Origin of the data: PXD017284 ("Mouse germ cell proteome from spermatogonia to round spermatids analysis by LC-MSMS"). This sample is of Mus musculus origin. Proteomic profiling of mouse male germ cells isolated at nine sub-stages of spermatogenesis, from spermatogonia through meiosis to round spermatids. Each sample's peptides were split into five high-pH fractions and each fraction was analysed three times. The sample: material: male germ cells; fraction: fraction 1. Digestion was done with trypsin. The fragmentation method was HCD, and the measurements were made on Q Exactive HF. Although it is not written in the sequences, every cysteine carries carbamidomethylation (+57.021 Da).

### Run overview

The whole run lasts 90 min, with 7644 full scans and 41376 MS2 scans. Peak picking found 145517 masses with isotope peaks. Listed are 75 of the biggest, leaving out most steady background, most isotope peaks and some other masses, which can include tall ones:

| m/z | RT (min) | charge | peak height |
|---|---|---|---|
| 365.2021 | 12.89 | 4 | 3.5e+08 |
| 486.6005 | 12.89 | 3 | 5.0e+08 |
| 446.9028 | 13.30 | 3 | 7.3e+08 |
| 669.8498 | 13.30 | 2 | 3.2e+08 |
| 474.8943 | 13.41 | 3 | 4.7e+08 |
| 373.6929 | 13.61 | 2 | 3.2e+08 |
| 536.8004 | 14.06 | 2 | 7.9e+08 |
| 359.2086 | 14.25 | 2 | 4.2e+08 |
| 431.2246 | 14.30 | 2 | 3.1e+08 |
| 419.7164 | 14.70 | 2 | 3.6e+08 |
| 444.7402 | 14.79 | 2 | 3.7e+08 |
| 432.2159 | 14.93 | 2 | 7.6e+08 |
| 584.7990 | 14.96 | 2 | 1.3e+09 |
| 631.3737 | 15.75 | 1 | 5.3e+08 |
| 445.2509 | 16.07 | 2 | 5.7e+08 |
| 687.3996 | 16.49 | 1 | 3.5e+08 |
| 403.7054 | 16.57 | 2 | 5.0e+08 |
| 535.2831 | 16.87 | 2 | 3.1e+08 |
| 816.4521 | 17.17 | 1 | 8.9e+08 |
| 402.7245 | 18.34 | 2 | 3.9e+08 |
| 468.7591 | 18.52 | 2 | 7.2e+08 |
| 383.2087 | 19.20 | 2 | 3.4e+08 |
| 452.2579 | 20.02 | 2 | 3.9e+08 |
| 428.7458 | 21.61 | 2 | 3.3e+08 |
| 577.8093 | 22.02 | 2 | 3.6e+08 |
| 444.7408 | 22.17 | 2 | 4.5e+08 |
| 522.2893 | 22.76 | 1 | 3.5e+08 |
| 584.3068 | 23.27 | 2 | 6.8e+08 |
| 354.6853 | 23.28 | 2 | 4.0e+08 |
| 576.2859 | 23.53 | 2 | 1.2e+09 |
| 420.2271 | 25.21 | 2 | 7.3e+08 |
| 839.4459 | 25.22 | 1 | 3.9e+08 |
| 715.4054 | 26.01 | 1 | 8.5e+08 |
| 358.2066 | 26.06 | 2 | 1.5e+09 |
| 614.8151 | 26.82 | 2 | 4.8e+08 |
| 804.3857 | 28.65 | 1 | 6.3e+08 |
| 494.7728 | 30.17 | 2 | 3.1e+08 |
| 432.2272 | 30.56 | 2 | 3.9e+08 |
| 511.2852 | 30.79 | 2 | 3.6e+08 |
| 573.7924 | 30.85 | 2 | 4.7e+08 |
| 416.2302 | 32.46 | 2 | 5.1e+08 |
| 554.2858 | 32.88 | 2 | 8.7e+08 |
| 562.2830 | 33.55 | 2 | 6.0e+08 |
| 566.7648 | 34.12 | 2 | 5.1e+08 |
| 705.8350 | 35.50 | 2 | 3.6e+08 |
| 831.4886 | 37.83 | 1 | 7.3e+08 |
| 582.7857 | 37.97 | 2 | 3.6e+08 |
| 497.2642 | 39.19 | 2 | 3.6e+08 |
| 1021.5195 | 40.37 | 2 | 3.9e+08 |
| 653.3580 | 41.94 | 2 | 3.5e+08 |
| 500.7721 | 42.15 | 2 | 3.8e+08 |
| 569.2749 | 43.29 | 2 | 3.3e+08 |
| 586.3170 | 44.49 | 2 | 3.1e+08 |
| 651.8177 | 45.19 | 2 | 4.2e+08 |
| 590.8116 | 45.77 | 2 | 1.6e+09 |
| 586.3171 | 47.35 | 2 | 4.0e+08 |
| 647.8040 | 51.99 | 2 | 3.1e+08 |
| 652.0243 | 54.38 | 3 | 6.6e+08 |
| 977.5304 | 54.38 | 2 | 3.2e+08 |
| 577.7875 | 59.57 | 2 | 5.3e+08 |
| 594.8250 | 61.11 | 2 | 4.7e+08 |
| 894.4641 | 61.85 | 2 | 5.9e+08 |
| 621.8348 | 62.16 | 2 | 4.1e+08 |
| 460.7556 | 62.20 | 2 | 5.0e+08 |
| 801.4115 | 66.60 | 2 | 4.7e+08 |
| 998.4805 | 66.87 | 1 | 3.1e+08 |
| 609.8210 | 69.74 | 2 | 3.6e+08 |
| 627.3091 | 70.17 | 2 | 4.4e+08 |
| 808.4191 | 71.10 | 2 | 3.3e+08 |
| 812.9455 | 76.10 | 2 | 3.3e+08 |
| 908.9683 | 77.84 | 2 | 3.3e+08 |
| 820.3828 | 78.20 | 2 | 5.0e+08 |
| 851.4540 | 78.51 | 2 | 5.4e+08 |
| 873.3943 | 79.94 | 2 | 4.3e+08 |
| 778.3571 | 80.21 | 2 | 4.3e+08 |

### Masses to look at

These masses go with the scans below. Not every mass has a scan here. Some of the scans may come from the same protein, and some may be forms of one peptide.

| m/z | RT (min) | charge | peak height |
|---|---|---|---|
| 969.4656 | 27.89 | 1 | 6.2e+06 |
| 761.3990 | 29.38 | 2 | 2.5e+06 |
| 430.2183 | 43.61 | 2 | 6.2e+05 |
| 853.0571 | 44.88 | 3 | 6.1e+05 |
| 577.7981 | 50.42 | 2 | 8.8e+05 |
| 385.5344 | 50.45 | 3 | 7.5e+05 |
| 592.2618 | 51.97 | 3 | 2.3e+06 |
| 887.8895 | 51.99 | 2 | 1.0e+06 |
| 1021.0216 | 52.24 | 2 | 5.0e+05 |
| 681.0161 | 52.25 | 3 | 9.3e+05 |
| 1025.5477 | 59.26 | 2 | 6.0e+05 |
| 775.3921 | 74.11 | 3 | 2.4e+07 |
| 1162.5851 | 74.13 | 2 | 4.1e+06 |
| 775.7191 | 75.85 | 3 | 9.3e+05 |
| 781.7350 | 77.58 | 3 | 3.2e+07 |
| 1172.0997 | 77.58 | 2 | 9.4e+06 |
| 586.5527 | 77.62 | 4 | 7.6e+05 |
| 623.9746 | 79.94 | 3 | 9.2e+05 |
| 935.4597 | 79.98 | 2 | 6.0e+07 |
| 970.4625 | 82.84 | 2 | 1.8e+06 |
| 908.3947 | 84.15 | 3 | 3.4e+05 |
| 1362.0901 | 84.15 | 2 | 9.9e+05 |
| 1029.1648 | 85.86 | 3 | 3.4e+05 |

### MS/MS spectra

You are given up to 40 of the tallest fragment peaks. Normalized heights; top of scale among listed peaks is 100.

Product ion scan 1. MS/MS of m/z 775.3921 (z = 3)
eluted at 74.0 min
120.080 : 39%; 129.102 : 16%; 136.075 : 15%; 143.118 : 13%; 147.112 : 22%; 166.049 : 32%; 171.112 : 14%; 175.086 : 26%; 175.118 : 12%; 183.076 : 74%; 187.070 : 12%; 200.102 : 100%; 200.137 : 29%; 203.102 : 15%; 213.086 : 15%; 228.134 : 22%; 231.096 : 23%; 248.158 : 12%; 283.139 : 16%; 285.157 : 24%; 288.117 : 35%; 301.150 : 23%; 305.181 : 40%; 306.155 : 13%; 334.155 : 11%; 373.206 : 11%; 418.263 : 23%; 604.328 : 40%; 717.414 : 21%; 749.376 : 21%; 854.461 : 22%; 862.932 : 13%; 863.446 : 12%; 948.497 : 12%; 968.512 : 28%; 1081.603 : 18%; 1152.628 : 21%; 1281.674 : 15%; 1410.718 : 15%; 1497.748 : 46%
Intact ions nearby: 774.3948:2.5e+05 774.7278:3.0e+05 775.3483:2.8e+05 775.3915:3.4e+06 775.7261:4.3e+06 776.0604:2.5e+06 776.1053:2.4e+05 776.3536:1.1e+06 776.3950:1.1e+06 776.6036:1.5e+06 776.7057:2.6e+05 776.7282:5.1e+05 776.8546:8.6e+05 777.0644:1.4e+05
Fragment annotation:
- 147.11: y1 +K
- 248.16: y2 +T
- 305.18: y3 +G
- 418.26: y4 +I
- 604.33: y6 +GE
- 717.41: y7 +L
- 854.46: y8 +H
- 968.51: y9 +N
- 1081.60: y10 +L
- 1152.63: y11 +A
- 1281.67: y12 +E
- 1410.72: y13 +E
- 1497.75: y14 +S
- 749.38: y14++
- 862.93: y16++ +NI
- 200.10: b2 +AQ
- 301.15: b3 +T
- 129.10: y1-H2O
- 183.08: b2-NH3
- 283.14: b3-H2O
- 143.12: GI-CO internal
- 171.11: GI internal
- 187.07: EG internal
- 200.14: IN-CO internal
- 203.10: TE-CO internal
- 213.09: TE-H2O internal
- 228.13: IN internal
- 231.10: TE internal
- 285.16: GIN internal
- 288.12: TEG internal
Plausible peptides: {"AQTEGINISEEALNHLGEIGTK": 0.99}
Source protein: RuvB-like 1 (Ruvbl1, P60122)

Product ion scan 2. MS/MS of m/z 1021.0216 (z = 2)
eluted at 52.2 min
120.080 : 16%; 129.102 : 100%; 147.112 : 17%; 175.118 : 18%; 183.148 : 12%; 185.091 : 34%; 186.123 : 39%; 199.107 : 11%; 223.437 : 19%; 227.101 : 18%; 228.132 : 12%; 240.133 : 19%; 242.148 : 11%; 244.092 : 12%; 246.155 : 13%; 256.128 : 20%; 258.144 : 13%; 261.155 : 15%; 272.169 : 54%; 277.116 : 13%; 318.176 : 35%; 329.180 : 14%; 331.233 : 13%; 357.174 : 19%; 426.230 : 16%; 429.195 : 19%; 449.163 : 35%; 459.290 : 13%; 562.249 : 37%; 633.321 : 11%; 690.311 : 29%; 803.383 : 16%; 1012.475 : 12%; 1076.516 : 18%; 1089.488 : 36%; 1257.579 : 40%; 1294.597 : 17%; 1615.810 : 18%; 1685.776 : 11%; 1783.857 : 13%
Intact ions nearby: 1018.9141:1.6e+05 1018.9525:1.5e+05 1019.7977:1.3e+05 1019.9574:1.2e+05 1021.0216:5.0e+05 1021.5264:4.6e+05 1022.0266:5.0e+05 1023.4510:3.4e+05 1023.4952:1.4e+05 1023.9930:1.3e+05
Fragment annotation:
- 261.16: y2 +KN
- 318.18: y3 +G
- 1076.52: y10
- 1615.81: y15
- 258.14: b2 +EK
- 426.23: b4 +PA
- 240.13: b2-H2O
Plausible peptides: {"EKPAPELSLSSQDLEVGKN": 0.90}
Source protein: Isoform ICAD-S of DNA fragmentation factor subunit alpha (Dffa, O54786-2) (or a close relative)

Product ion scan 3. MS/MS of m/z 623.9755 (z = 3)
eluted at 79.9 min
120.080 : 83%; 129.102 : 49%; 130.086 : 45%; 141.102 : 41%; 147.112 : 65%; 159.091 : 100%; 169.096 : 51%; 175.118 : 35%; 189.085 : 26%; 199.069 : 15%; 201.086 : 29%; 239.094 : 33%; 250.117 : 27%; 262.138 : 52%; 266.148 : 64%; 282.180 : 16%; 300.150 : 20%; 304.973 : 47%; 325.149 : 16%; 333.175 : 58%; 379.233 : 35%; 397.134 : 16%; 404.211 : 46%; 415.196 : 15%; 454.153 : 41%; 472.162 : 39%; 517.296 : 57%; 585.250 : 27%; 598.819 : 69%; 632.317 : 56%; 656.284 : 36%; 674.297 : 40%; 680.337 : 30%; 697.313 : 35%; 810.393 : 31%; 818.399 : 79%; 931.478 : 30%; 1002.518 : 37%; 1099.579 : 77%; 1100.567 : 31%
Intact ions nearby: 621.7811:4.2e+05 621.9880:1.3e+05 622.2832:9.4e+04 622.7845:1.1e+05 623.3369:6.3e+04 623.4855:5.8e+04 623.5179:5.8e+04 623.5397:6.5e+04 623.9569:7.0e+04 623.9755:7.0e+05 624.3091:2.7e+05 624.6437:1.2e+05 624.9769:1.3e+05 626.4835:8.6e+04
Fragment annotation:
- 147.11: y1 +K
- 262.14: y2 +D
- 333.18: y3 +A
- 404.21: y4 +A
- 517.30: y5 +L
- 632.32: y6 +D
- 818.40: y7 +W
- 931.48: y8 +L
- 1002.52: y9 +A
- 1099.58: y10 +P
- 598.82: y11++ +P
- 674.30: b7
- 129.10: y1-H2O
- 130.09: y1-NH3
- 199.07: b2-H2O
- 472.16: b5-H2O
- 585.25: b6-H2O
- 656.28: b7-H2O
- 189.09: a2
- 141.10: AP-CO internal
- 169.10: AP internal
- 266.15: APP internal
- 282.18: LAP internal
- 379.23: LAPP internal
- 415.20: LWD internal
- 680.34: PPALWD internal
- 159.09: imm(W)
Plausible peptides: {"ESDTGLAPPALWDLAADK": 0.99}
Source protein: 26S proteasome regulatory subunit 7 (Psmc2, P46471)

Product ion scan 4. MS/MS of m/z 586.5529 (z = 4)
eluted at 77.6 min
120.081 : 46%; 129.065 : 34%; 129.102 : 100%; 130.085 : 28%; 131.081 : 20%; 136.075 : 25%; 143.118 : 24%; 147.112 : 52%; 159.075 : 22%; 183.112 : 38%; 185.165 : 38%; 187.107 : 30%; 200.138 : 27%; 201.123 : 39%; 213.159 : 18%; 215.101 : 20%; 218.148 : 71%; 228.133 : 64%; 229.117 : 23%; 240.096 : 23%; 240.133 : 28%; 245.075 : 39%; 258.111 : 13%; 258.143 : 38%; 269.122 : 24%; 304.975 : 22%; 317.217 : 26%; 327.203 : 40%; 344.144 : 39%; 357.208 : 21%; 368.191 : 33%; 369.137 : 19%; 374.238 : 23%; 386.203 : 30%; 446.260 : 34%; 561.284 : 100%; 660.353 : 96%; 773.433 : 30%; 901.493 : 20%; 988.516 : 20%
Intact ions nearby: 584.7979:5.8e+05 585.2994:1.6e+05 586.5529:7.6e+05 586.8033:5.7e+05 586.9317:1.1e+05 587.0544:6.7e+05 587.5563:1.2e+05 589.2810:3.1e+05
Fragment annotation:
- 147.11: y1 +K
- 218.15: y2 +A
- 317.22: y3 +V
- 446.26: y4 +E
- 561.28: y5 +D
- 660.35: y6 +V
- 773.43: y7 +L
- 901.49: y9 +GA
- 988.52: y10 +S
- 129.07: b2 +GA
- 228.13: b3 +V
- 386.20: b5 +SA
- 129.10: y1-H2O
- 130.09: y1-NH3
- 201.12: y2-NH3
- 368.19: b5-H2O
- 200.14: a3
- 131.08: SA-CO internal
- 159.08: SA internal
- 185.17: LV-CO internal
- 187.11: VS internal
- 213.16: LV internal
- 215.10: VD internal
- 229.12: LD internal
- 240.13: KE-H2O internal
- 245.08: DE internal
- 258.14: KE internal
- 344.14: VDE internal
Plausible peptides: {"GAVSAVQQELDKESGALVDEVAK": 0.99}
Source protein: Methionine aminopeptidase 2 (Metap2, O08663)

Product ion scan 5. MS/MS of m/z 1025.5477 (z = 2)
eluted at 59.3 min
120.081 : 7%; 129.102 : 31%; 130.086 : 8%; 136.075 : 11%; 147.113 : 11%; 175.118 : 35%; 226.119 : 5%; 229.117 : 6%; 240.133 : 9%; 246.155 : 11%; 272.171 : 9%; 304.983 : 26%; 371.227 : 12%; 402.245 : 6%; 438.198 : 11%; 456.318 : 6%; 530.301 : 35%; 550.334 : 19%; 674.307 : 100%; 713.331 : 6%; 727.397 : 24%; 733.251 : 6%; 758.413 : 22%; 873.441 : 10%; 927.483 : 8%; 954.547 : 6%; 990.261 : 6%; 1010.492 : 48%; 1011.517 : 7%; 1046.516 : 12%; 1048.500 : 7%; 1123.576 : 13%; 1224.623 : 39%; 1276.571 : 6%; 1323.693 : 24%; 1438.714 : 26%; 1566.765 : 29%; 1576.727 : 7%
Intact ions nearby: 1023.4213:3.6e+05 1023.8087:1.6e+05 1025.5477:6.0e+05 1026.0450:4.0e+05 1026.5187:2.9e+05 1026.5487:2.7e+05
Fragment annotation:
- 175.12: y1 +R
- 246.16: y2 +A
- 530.30: y5 +VAN
- 758.41: y7 +LD
- 873.44: y8 +D
- 1010.49: y9 +H
- 1123.58: y10 +L
- 1224.62: y11 +T
- 1323.69: y12 +V
- 1438.71: y13 +D
- 1566.77: y14 +Q
- 371.23: b3 +KEI
- 727.40: b6 +IQD
- 240.13: b2-H2O
- 229.12: DL internal
Plausible peptides: {"KEIIQDVTLHDLDVANAR": 0.99}
Source protein: RuvB-like 1 (Ruvbl1, P60122)

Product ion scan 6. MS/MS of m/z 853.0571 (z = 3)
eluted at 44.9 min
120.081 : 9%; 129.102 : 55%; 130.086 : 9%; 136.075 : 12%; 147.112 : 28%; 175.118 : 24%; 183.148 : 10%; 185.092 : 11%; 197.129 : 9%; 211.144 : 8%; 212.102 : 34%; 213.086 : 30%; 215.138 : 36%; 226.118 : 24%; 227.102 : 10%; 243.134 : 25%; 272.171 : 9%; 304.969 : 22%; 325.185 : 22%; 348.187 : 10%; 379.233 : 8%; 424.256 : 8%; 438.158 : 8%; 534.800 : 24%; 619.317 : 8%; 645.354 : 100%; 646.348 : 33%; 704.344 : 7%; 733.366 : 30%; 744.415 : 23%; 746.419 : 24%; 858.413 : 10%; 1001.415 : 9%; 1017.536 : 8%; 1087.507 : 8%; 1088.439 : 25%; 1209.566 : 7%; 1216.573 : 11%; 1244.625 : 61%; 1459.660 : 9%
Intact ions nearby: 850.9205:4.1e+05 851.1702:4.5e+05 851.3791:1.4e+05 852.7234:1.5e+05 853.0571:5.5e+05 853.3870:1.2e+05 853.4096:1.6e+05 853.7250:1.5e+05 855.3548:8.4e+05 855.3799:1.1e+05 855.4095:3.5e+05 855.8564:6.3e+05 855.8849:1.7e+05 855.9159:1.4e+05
Fragment annotation:
- 147.11: y1 +K
- 1001.42: y8
- 1088.44: y9 +S
- 243.13: b2 +LE
- 129.10: y1-H2O
- 130.09: y1-NH3
- 215.14: a2
- 136.08: imm(Y)
Plausible peptides: {"LEPDPGPGHSLPLSASSQDSCNYK as its M+1 isotope": 0.60}
Source protein: Uncharacterized protein C15orf39 homolog (Q3TEI4), if the peptide is right

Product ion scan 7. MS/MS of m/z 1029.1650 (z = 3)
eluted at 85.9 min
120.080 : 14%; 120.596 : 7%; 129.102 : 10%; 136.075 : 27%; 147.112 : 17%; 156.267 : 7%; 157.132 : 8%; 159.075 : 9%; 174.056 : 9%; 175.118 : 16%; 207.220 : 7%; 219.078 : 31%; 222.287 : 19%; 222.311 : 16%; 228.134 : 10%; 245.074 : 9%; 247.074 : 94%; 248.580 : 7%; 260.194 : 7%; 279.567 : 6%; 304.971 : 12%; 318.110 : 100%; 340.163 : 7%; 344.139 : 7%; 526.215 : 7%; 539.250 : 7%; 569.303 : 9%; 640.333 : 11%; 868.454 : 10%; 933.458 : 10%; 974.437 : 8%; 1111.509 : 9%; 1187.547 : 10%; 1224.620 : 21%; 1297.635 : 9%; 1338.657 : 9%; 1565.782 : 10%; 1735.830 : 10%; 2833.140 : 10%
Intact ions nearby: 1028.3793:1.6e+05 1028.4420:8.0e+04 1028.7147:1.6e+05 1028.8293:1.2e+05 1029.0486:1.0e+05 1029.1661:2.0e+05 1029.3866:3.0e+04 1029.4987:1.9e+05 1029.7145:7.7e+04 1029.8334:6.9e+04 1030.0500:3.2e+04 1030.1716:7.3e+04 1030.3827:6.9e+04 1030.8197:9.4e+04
Fragment annotation: nothing assigned
Plausible peptides: no confident match

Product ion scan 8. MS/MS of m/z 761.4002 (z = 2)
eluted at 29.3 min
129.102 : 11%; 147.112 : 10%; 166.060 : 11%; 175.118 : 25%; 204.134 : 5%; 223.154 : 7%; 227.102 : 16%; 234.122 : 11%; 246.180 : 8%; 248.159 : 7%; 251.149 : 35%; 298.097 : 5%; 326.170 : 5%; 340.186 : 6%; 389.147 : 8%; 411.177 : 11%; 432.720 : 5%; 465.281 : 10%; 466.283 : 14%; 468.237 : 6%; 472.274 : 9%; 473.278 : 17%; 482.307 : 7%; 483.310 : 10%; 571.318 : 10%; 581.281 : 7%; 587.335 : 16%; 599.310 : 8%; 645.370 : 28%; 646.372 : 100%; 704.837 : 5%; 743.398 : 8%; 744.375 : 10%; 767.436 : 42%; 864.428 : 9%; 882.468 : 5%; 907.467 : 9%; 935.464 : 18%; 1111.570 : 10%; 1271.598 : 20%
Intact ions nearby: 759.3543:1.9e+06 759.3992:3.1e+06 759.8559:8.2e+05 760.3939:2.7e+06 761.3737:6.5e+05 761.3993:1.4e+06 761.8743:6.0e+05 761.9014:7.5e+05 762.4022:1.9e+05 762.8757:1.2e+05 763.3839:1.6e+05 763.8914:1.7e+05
Fragment annotation:
- 147.11: y1 +K
- 248.16: y2 +T
- 587.34: y5 +PEL
- 599.31: b5
- 864.43: b8 +GAH
- 432.72: b8++
- 935.46: b9 +A
- 468.24: b9++
- 581.28: b11++ +PE
- 129.10: y1-H2O
- 472.27: y4-H2O
- 466.28: b4-H2O
- 571.32: a5
- 907.47: a9
Plausible peptides: {"VDRLDGAHAPELTK": 0.90}
Source protein: Glutaredoxin-3 (Glrx3, Q9CQM9)

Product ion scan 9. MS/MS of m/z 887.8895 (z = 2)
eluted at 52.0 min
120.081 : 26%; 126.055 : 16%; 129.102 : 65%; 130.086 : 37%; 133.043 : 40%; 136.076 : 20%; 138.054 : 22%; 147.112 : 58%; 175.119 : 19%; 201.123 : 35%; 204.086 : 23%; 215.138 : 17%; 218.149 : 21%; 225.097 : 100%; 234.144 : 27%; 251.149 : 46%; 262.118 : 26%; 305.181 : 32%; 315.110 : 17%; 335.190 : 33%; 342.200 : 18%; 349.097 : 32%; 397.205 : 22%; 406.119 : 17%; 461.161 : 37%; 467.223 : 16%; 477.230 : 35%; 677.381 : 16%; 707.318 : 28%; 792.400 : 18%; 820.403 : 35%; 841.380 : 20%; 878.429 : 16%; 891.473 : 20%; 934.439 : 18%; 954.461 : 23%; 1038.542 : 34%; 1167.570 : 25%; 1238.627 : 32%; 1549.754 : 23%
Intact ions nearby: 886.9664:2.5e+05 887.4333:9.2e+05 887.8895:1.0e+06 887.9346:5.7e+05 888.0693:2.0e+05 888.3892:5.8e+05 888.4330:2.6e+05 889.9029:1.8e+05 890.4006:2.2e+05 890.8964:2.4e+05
Fragment annotation:
- 147.11: y1 +K
- 234.14: y2 +S
- 335.19: y3 +T
- 677.38: y6 +KDV
- 792.40: y7 +D
- 891.47: y8 +V
- 1038.54: y9 +F
- 1238.63: y11 +AE
- 349.10: b3 +MGC
- 406.12: b4 +G
- 129.10: y1-H2O
- 130.09: y1-NH3
- 120.08: imm(F)
- 133.04: imm(C(cam))
Plausible peptides: {"MGCGMAEFVDKDVTSK": 0.99}
Source protein: Squalene synthase (Fdft1, P53798)
Further peaks fit a co-eluting peptide: HSLECTLILTEGDSAK (2+, m/z 887.43): y2 218.15, b2 225.10, y3 305.18, b4 467.22, y5 477.23, y7 707.32, y8 820.40, b7 841.38, b8 954.46

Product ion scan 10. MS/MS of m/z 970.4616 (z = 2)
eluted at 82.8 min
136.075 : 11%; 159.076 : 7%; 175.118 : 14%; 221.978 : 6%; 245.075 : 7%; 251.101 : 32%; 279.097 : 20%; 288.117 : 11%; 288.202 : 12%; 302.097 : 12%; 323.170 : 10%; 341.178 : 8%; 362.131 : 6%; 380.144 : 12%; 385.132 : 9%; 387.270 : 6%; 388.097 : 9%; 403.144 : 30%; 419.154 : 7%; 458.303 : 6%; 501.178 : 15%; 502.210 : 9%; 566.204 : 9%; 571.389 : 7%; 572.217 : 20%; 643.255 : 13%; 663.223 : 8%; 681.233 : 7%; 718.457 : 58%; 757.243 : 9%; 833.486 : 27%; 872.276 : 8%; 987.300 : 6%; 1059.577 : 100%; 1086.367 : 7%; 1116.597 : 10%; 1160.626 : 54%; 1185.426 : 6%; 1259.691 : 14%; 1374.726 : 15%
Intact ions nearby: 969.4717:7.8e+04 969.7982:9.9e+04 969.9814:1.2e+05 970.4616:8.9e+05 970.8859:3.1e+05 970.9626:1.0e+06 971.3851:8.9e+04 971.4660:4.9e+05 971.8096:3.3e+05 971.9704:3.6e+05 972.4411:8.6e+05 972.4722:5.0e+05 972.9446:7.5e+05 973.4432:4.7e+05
Fragment annotation:
- 175.12: y1 +R
- 288.20: y2 +L
- 387.27: y3 +V
- 458.30: y4 +A
- 571.39: y5 +L
- 718.46: y6 +F
- 833.49: y7 +N[Deamidated]
- 1059.58: y9 +PE
- 1160.63: y10 +T
- 1259.69: y11 +V
- 1374.73: y12 +D
- 279.10: b2 +DY
- 380.14: b3 +T
- 566.20: b5 +GE
- 681.23: b6 +D
- 362.13: b3-H2O
- 419.15: b4-H2O
- 663.22: b6-H2O
- 251.10: a2
- 159.08: TG internal
- 245.08: ED internal
- 288.12: TGE internal
- 302.10: GED internal
- 403.14: TGED internal
- 136.08: imm(Y)
Plausible peptides: {"DYTGEDVTPEN[Deamidated]FLAVLR": 0.99}
Source protein: Legumain (Lgmn, O89017)

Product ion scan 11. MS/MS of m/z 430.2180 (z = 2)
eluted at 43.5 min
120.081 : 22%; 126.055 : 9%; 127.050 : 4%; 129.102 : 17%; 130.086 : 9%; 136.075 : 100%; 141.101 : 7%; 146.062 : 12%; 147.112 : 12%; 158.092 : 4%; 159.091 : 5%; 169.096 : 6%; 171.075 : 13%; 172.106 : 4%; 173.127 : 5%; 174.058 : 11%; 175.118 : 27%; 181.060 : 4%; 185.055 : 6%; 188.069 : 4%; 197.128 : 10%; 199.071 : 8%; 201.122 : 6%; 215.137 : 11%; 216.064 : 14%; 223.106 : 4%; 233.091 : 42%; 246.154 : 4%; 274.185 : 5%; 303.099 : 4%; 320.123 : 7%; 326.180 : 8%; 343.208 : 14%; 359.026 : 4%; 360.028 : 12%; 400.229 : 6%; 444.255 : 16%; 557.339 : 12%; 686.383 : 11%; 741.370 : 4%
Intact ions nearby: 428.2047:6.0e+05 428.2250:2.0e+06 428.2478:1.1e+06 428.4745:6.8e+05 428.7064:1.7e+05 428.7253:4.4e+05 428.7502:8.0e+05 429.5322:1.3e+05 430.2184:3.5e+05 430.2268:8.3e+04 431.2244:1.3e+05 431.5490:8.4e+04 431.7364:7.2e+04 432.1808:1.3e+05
Fragment annotation:
- 175.12: y1 +R
- 246.15: y2 +A
- 343.21: y3 +P
- 444.26: y4 +T
- 557.34: y5 +I
- 686.38: y6 +E
- 174.06: b1 +[Acetyl]-M
- 303.10: b2 +E
- 158.09: y1-NH3
- 326.18: y3-NH3
- 146.06: a1
Plausible peptides: {"[Acetyl]-MEITPAR": 0.99}
Source protein: General transcription factor IIH subunit 4 (Gtf2h4, O70422)

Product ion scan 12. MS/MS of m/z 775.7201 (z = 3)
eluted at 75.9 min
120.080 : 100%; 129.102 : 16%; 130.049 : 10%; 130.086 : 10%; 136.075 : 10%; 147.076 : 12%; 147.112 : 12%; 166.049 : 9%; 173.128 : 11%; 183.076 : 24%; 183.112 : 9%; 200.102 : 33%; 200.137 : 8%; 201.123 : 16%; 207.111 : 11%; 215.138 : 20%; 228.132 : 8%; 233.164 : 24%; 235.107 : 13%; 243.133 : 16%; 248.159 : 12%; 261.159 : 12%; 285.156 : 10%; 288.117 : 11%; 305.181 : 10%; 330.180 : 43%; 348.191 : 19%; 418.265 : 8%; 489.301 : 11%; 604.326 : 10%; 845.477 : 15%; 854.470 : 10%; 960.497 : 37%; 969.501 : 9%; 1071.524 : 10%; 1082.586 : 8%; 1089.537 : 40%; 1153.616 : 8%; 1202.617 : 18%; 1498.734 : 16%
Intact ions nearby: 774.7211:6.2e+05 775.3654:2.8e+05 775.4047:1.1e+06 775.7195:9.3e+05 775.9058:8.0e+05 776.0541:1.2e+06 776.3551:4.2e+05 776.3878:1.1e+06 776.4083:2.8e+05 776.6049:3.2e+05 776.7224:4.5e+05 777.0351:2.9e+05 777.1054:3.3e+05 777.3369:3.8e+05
Compared with scan 1, this peptide measures about 0.98 Da heavier. The peaks in common include scan 1's b2, y1, y2, y3, y4, y6 and y8. Moved by the same mass: that scan's y9 to 969.50, y10 to 1082.59, y11 to 1153.62, y14 to 1498.73.
Fragment annotation:
- 147.11: y1 +K
- 248.16: y2 +T
- 305.18: y3 +G
- 418.27: y4 +I
- 604.33: y6 +GE
- 854.47: y8 +HL
- 969.50: y9 +N[Deamidated]
- 1082.59: y10 +L
- 1153.62: y11 +A
- 1498.73: y14 +SEE
- 200.10: b2 +AQ
- 129.10: y1-H2O
- 130.09: y1-NH3
- 201.12: y4-NH3++
- 183.08: b2-NH3
- 285.16: GIN internal
- 288.12: TEG internal
Plausible peptides: {"AQTEGINISEEALN[Deamidated]HLGEIGTK": 0.99}
Source protein: RuvB-like 1 (Ruvbl1, P60122)

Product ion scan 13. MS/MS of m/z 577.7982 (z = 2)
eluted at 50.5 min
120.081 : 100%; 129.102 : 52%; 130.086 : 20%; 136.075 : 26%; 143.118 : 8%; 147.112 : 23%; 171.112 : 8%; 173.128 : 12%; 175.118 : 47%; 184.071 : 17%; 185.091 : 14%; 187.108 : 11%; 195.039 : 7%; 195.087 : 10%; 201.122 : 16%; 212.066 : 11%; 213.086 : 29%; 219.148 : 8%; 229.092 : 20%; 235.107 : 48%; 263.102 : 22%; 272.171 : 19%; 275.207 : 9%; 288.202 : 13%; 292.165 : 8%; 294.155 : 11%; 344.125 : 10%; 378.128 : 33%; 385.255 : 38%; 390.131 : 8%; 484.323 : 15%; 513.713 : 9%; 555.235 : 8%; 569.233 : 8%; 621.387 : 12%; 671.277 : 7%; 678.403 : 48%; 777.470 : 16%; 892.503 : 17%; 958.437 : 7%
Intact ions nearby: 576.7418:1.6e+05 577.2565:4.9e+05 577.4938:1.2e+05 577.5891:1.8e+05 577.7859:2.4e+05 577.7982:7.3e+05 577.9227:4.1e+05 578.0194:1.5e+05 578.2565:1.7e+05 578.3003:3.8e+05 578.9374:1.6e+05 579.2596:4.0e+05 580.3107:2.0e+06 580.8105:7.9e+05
Fragment annotation:
- 175.12: y1 +R
- 288.20: y2 +I
- 385.26: y3 +P
- 484.32: y4 +V
- 621.39: y5 +H
- 678.40: y6 +G
- 777.47: y7 +V
- 892.50: y8 +D
- 263.10: b2 +N[Deamidated]F
- 378.13: b3 +D
- 671.28: b6 +VGH
- 235.11: a2
- 195.09: GH internal
- 294.16: VGH internal
- 120.08: imm(F)
Plausible peptides: {"N[Deamidated]FDVGHVPIR": 0.98}
Source protein: Methionine aminopeptidase 2 (Metap2, O08663)

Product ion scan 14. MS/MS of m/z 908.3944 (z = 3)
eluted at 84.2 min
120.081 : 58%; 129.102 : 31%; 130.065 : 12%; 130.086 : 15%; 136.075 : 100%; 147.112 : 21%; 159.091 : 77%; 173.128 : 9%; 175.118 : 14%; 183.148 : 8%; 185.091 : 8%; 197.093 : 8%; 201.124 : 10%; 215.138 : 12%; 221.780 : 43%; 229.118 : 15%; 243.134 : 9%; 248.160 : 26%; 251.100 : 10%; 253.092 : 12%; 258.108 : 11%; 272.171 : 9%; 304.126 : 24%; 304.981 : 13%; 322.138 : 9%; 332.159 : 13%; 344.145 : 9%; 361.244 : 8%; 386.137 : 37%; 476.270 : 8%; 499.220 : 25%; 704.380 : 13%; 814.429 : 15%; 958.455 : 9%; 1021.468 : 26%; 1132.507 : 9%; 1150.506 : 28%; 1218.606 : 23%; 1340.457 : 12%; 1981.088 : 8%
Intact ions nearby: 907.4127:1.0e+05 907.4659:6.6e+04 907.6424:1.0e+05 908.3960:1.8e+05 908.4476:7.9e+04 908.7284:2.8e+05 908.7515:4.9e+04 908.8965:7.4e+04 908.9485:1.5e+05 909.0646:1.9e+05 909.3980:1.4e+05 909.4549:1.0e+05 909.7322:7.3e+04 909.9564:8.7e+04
Fragment annotation:
- 147.11: y1 +K
- 248.16: y2 +T
- 361.24: y3 +L
- 476.27: y4 +D
- 704.38: y6 +VE
- 1021.47: y9 +DSD
- 1150.51: y10 +E
- 322.14: b3 +GTY
- 129.10: y1-H2O
- 130.09: y1-NH3
- 304.13: b3-H2O
- 201.12: VE-CO internal
- 215.14: LT internal
- 229.12: VE internal
- 251.10: YS internal
- 344.15: DVE internal
- 136.08: imm(Y)
- 159.09: imm(W)
Plausible peptides: {"GTYLGDWYSVNWMEDSDVEDLTK": 0.90}
Source protein: Legumain (Lgmn, O89017)

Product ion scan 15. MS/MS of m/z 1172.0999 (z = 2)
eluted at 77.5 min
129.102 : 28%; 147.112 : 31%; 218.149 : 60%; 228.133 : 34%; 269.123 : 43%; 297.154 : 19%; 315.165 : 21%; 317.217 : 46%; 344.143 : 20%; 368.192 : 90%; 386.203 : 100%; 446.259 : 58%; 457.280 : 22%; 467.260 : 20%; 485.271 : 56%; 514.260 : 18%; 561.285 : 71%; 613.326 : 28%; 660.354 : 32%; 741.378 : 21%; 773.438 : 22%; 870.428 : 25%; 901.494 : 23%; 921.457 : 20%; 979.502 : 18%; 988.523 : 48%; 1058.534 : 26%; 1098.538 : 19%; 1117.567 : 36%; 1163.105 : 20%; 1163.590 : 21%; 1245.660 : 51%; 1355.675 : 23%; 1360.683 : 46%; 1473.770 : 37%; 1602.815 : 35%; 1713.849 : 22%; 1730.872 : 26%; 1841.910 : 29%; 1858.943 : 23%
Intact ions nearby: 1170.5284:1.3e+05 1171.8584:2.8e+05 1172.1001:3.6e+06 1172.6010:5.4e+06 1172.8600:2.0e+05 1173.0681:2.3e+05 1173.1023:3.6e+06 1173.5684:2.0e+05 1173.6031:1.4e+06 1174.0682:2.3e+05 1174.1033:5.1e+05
The same neutral mass as scan 4, in a different charge state and at about the same time. Shared peaks include that scan's y2, y3, y4, y5, y6, y7, y9 and y10.
Fragment annotation:
- 147.11: y1 +K
- 218.15: y2 +A
- 317.22: y3 +V
- 446.26: y4 +E
- 561.29: y5 +D
- 660.35: y6 +V
- 773.44: y7 +L
- 901.49: y9 +GA
- 988.52: y10 +S
- 1117.57: y11 +E
- 1245.66: y12 +K
- 1360.68: y13 +D
- 1473.77: y14 +L
- 1602.82: y15 +E
- 1730.87: y16 +Q
- 1858.94: y17 +Q
- 979.50: y18++ +V
- 1058.53: y20++ +SA
- 228.13: b3 +GAV
- 315.17: b4 +S
- 386.20: b5 +A
- 485.27: b6 +V
- 613.33: b7 +Q
- 870.43: b9 +QE
- 1098.54: b11 +LD
- 1355.68: b13 +KE
- 129.10: y1-H2O
- 1713.85: y16-NH3
- 1841.91: y17-NH3
- 921.46: y17-NH3++
- 297.15: b4-H2O
- 368.19: b5-H2O
- 467.26: b6-H2O
- 1163.11: prec-H2O++
- 1163.59: prec-NH3++
- 344.14: VDE internal
Plausible peptides: {"GAVSAVQQELDKESGALVDEVAK": 0.99}
Source protein: Methionine aminopeptidase 2 (Metap2, O08663)

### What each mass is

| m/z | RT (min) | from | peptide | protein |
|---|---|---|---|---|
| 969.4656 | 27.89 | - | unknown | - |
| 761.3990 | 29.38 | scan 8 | VDRLDGAHAPELTK | Glrx3 |
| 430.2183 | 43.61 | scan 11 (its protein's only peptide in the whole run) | [Acetyl]-MEITPAR | Gtf2h4 (rests on one peptide) |
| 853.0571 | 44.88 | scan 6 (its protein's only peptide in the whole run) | LEPDPGPGHSLPLSASSQDSCNYK as its M+1 isotope (uncertain) | Uncharacterized protein C15orf39 homolog (Q3TEI4), if the peptide is right (rests on one peptide) |
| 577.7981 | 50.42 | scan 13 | N[Deamidated]FDVGHVPIR | Metap2 |
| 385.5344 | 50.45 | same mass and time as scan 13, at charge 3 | N[Deamidated]FDVGHVPIR | Metap2 |
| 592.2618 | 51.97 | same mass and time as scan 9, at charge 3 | MGCGMAEFVDKDVTSK | Fdft1 |
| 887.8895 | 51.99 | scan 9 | MGCGMAEFVDKDVTSK | Fdft1 |
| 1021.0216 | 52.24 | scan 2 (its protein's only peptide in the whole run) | EKPAPELSLSSQDLEVGKN | Dffa (or a close relative) (rests on one peptide) |
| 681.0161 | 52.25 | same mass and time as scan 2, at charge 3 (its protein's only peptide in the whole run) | EKPAPELSLSSQDLEVGKN | Dffa (or a close relative) (rests on one peptide) |
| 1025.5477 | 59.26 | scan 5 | KEIIQDVTLHDLDVANAR | Ruvbl1 |
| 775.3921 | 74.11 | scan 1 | AQTEGINISEEALNHLGEIGTK | Ruvbl1 |
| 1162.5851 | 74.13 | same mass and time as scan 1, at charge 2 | AQTEGINISEEALNHLGEIGTK | Ruvbl1 |
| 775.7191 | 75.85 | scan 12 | AQTEGINISEEALN[Deamidated]HLGEIGTK | Ruvbl1 |
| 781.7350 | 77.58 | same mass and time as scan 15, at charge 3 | GAVSAVQQELDKESGALVDEVAK | Metap2 |
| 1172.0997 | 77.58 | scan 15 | GAVSAVQQELDKESGALVDEVAK | Metap2 |
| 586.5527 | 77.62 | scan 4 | GAVSAVQQELDKESGALVDEVAK | Metap2 |
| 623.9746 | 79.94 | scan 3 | ESDTGLAPPALWDLAADK | Psmc2 |
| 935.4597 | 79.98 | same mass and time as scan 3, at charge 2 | ESDTGLAPPALWDLAADK | Psmc2 |
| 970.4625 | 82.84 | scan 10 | DYTGEDVTPEN[Deamidated]FLAVLR | Lgmn |
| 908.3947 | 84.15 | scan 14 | GTYLGDWYSVNWMEDSDVEDLTK | Lgmn |
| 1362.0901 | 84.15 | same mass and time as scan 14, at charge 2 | GTYLGDWYSVNWMEDSDVEDLTK | Lgmn |
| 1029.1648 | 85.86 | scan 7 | unknown | - |

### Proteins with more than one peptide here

- Scans 1, 5 and 12: 2 peptides of RuvB-like 1 (Ruvbl1, P60122). These scans cover residues 232-249 and 379-400 of its 456 residues.
- Scans 4, 13 and 15: 2 peptides of Methionine aminopeptidase 2 (Metap2, O08663). These scans cover residues 47-69 and 386-395 of its 478 residues.
- Scans 10 and 14: 2 peptides of Legumain (Lgmn, O89017). These scans cover residues 104-120 and 228-250 of its 435 residues.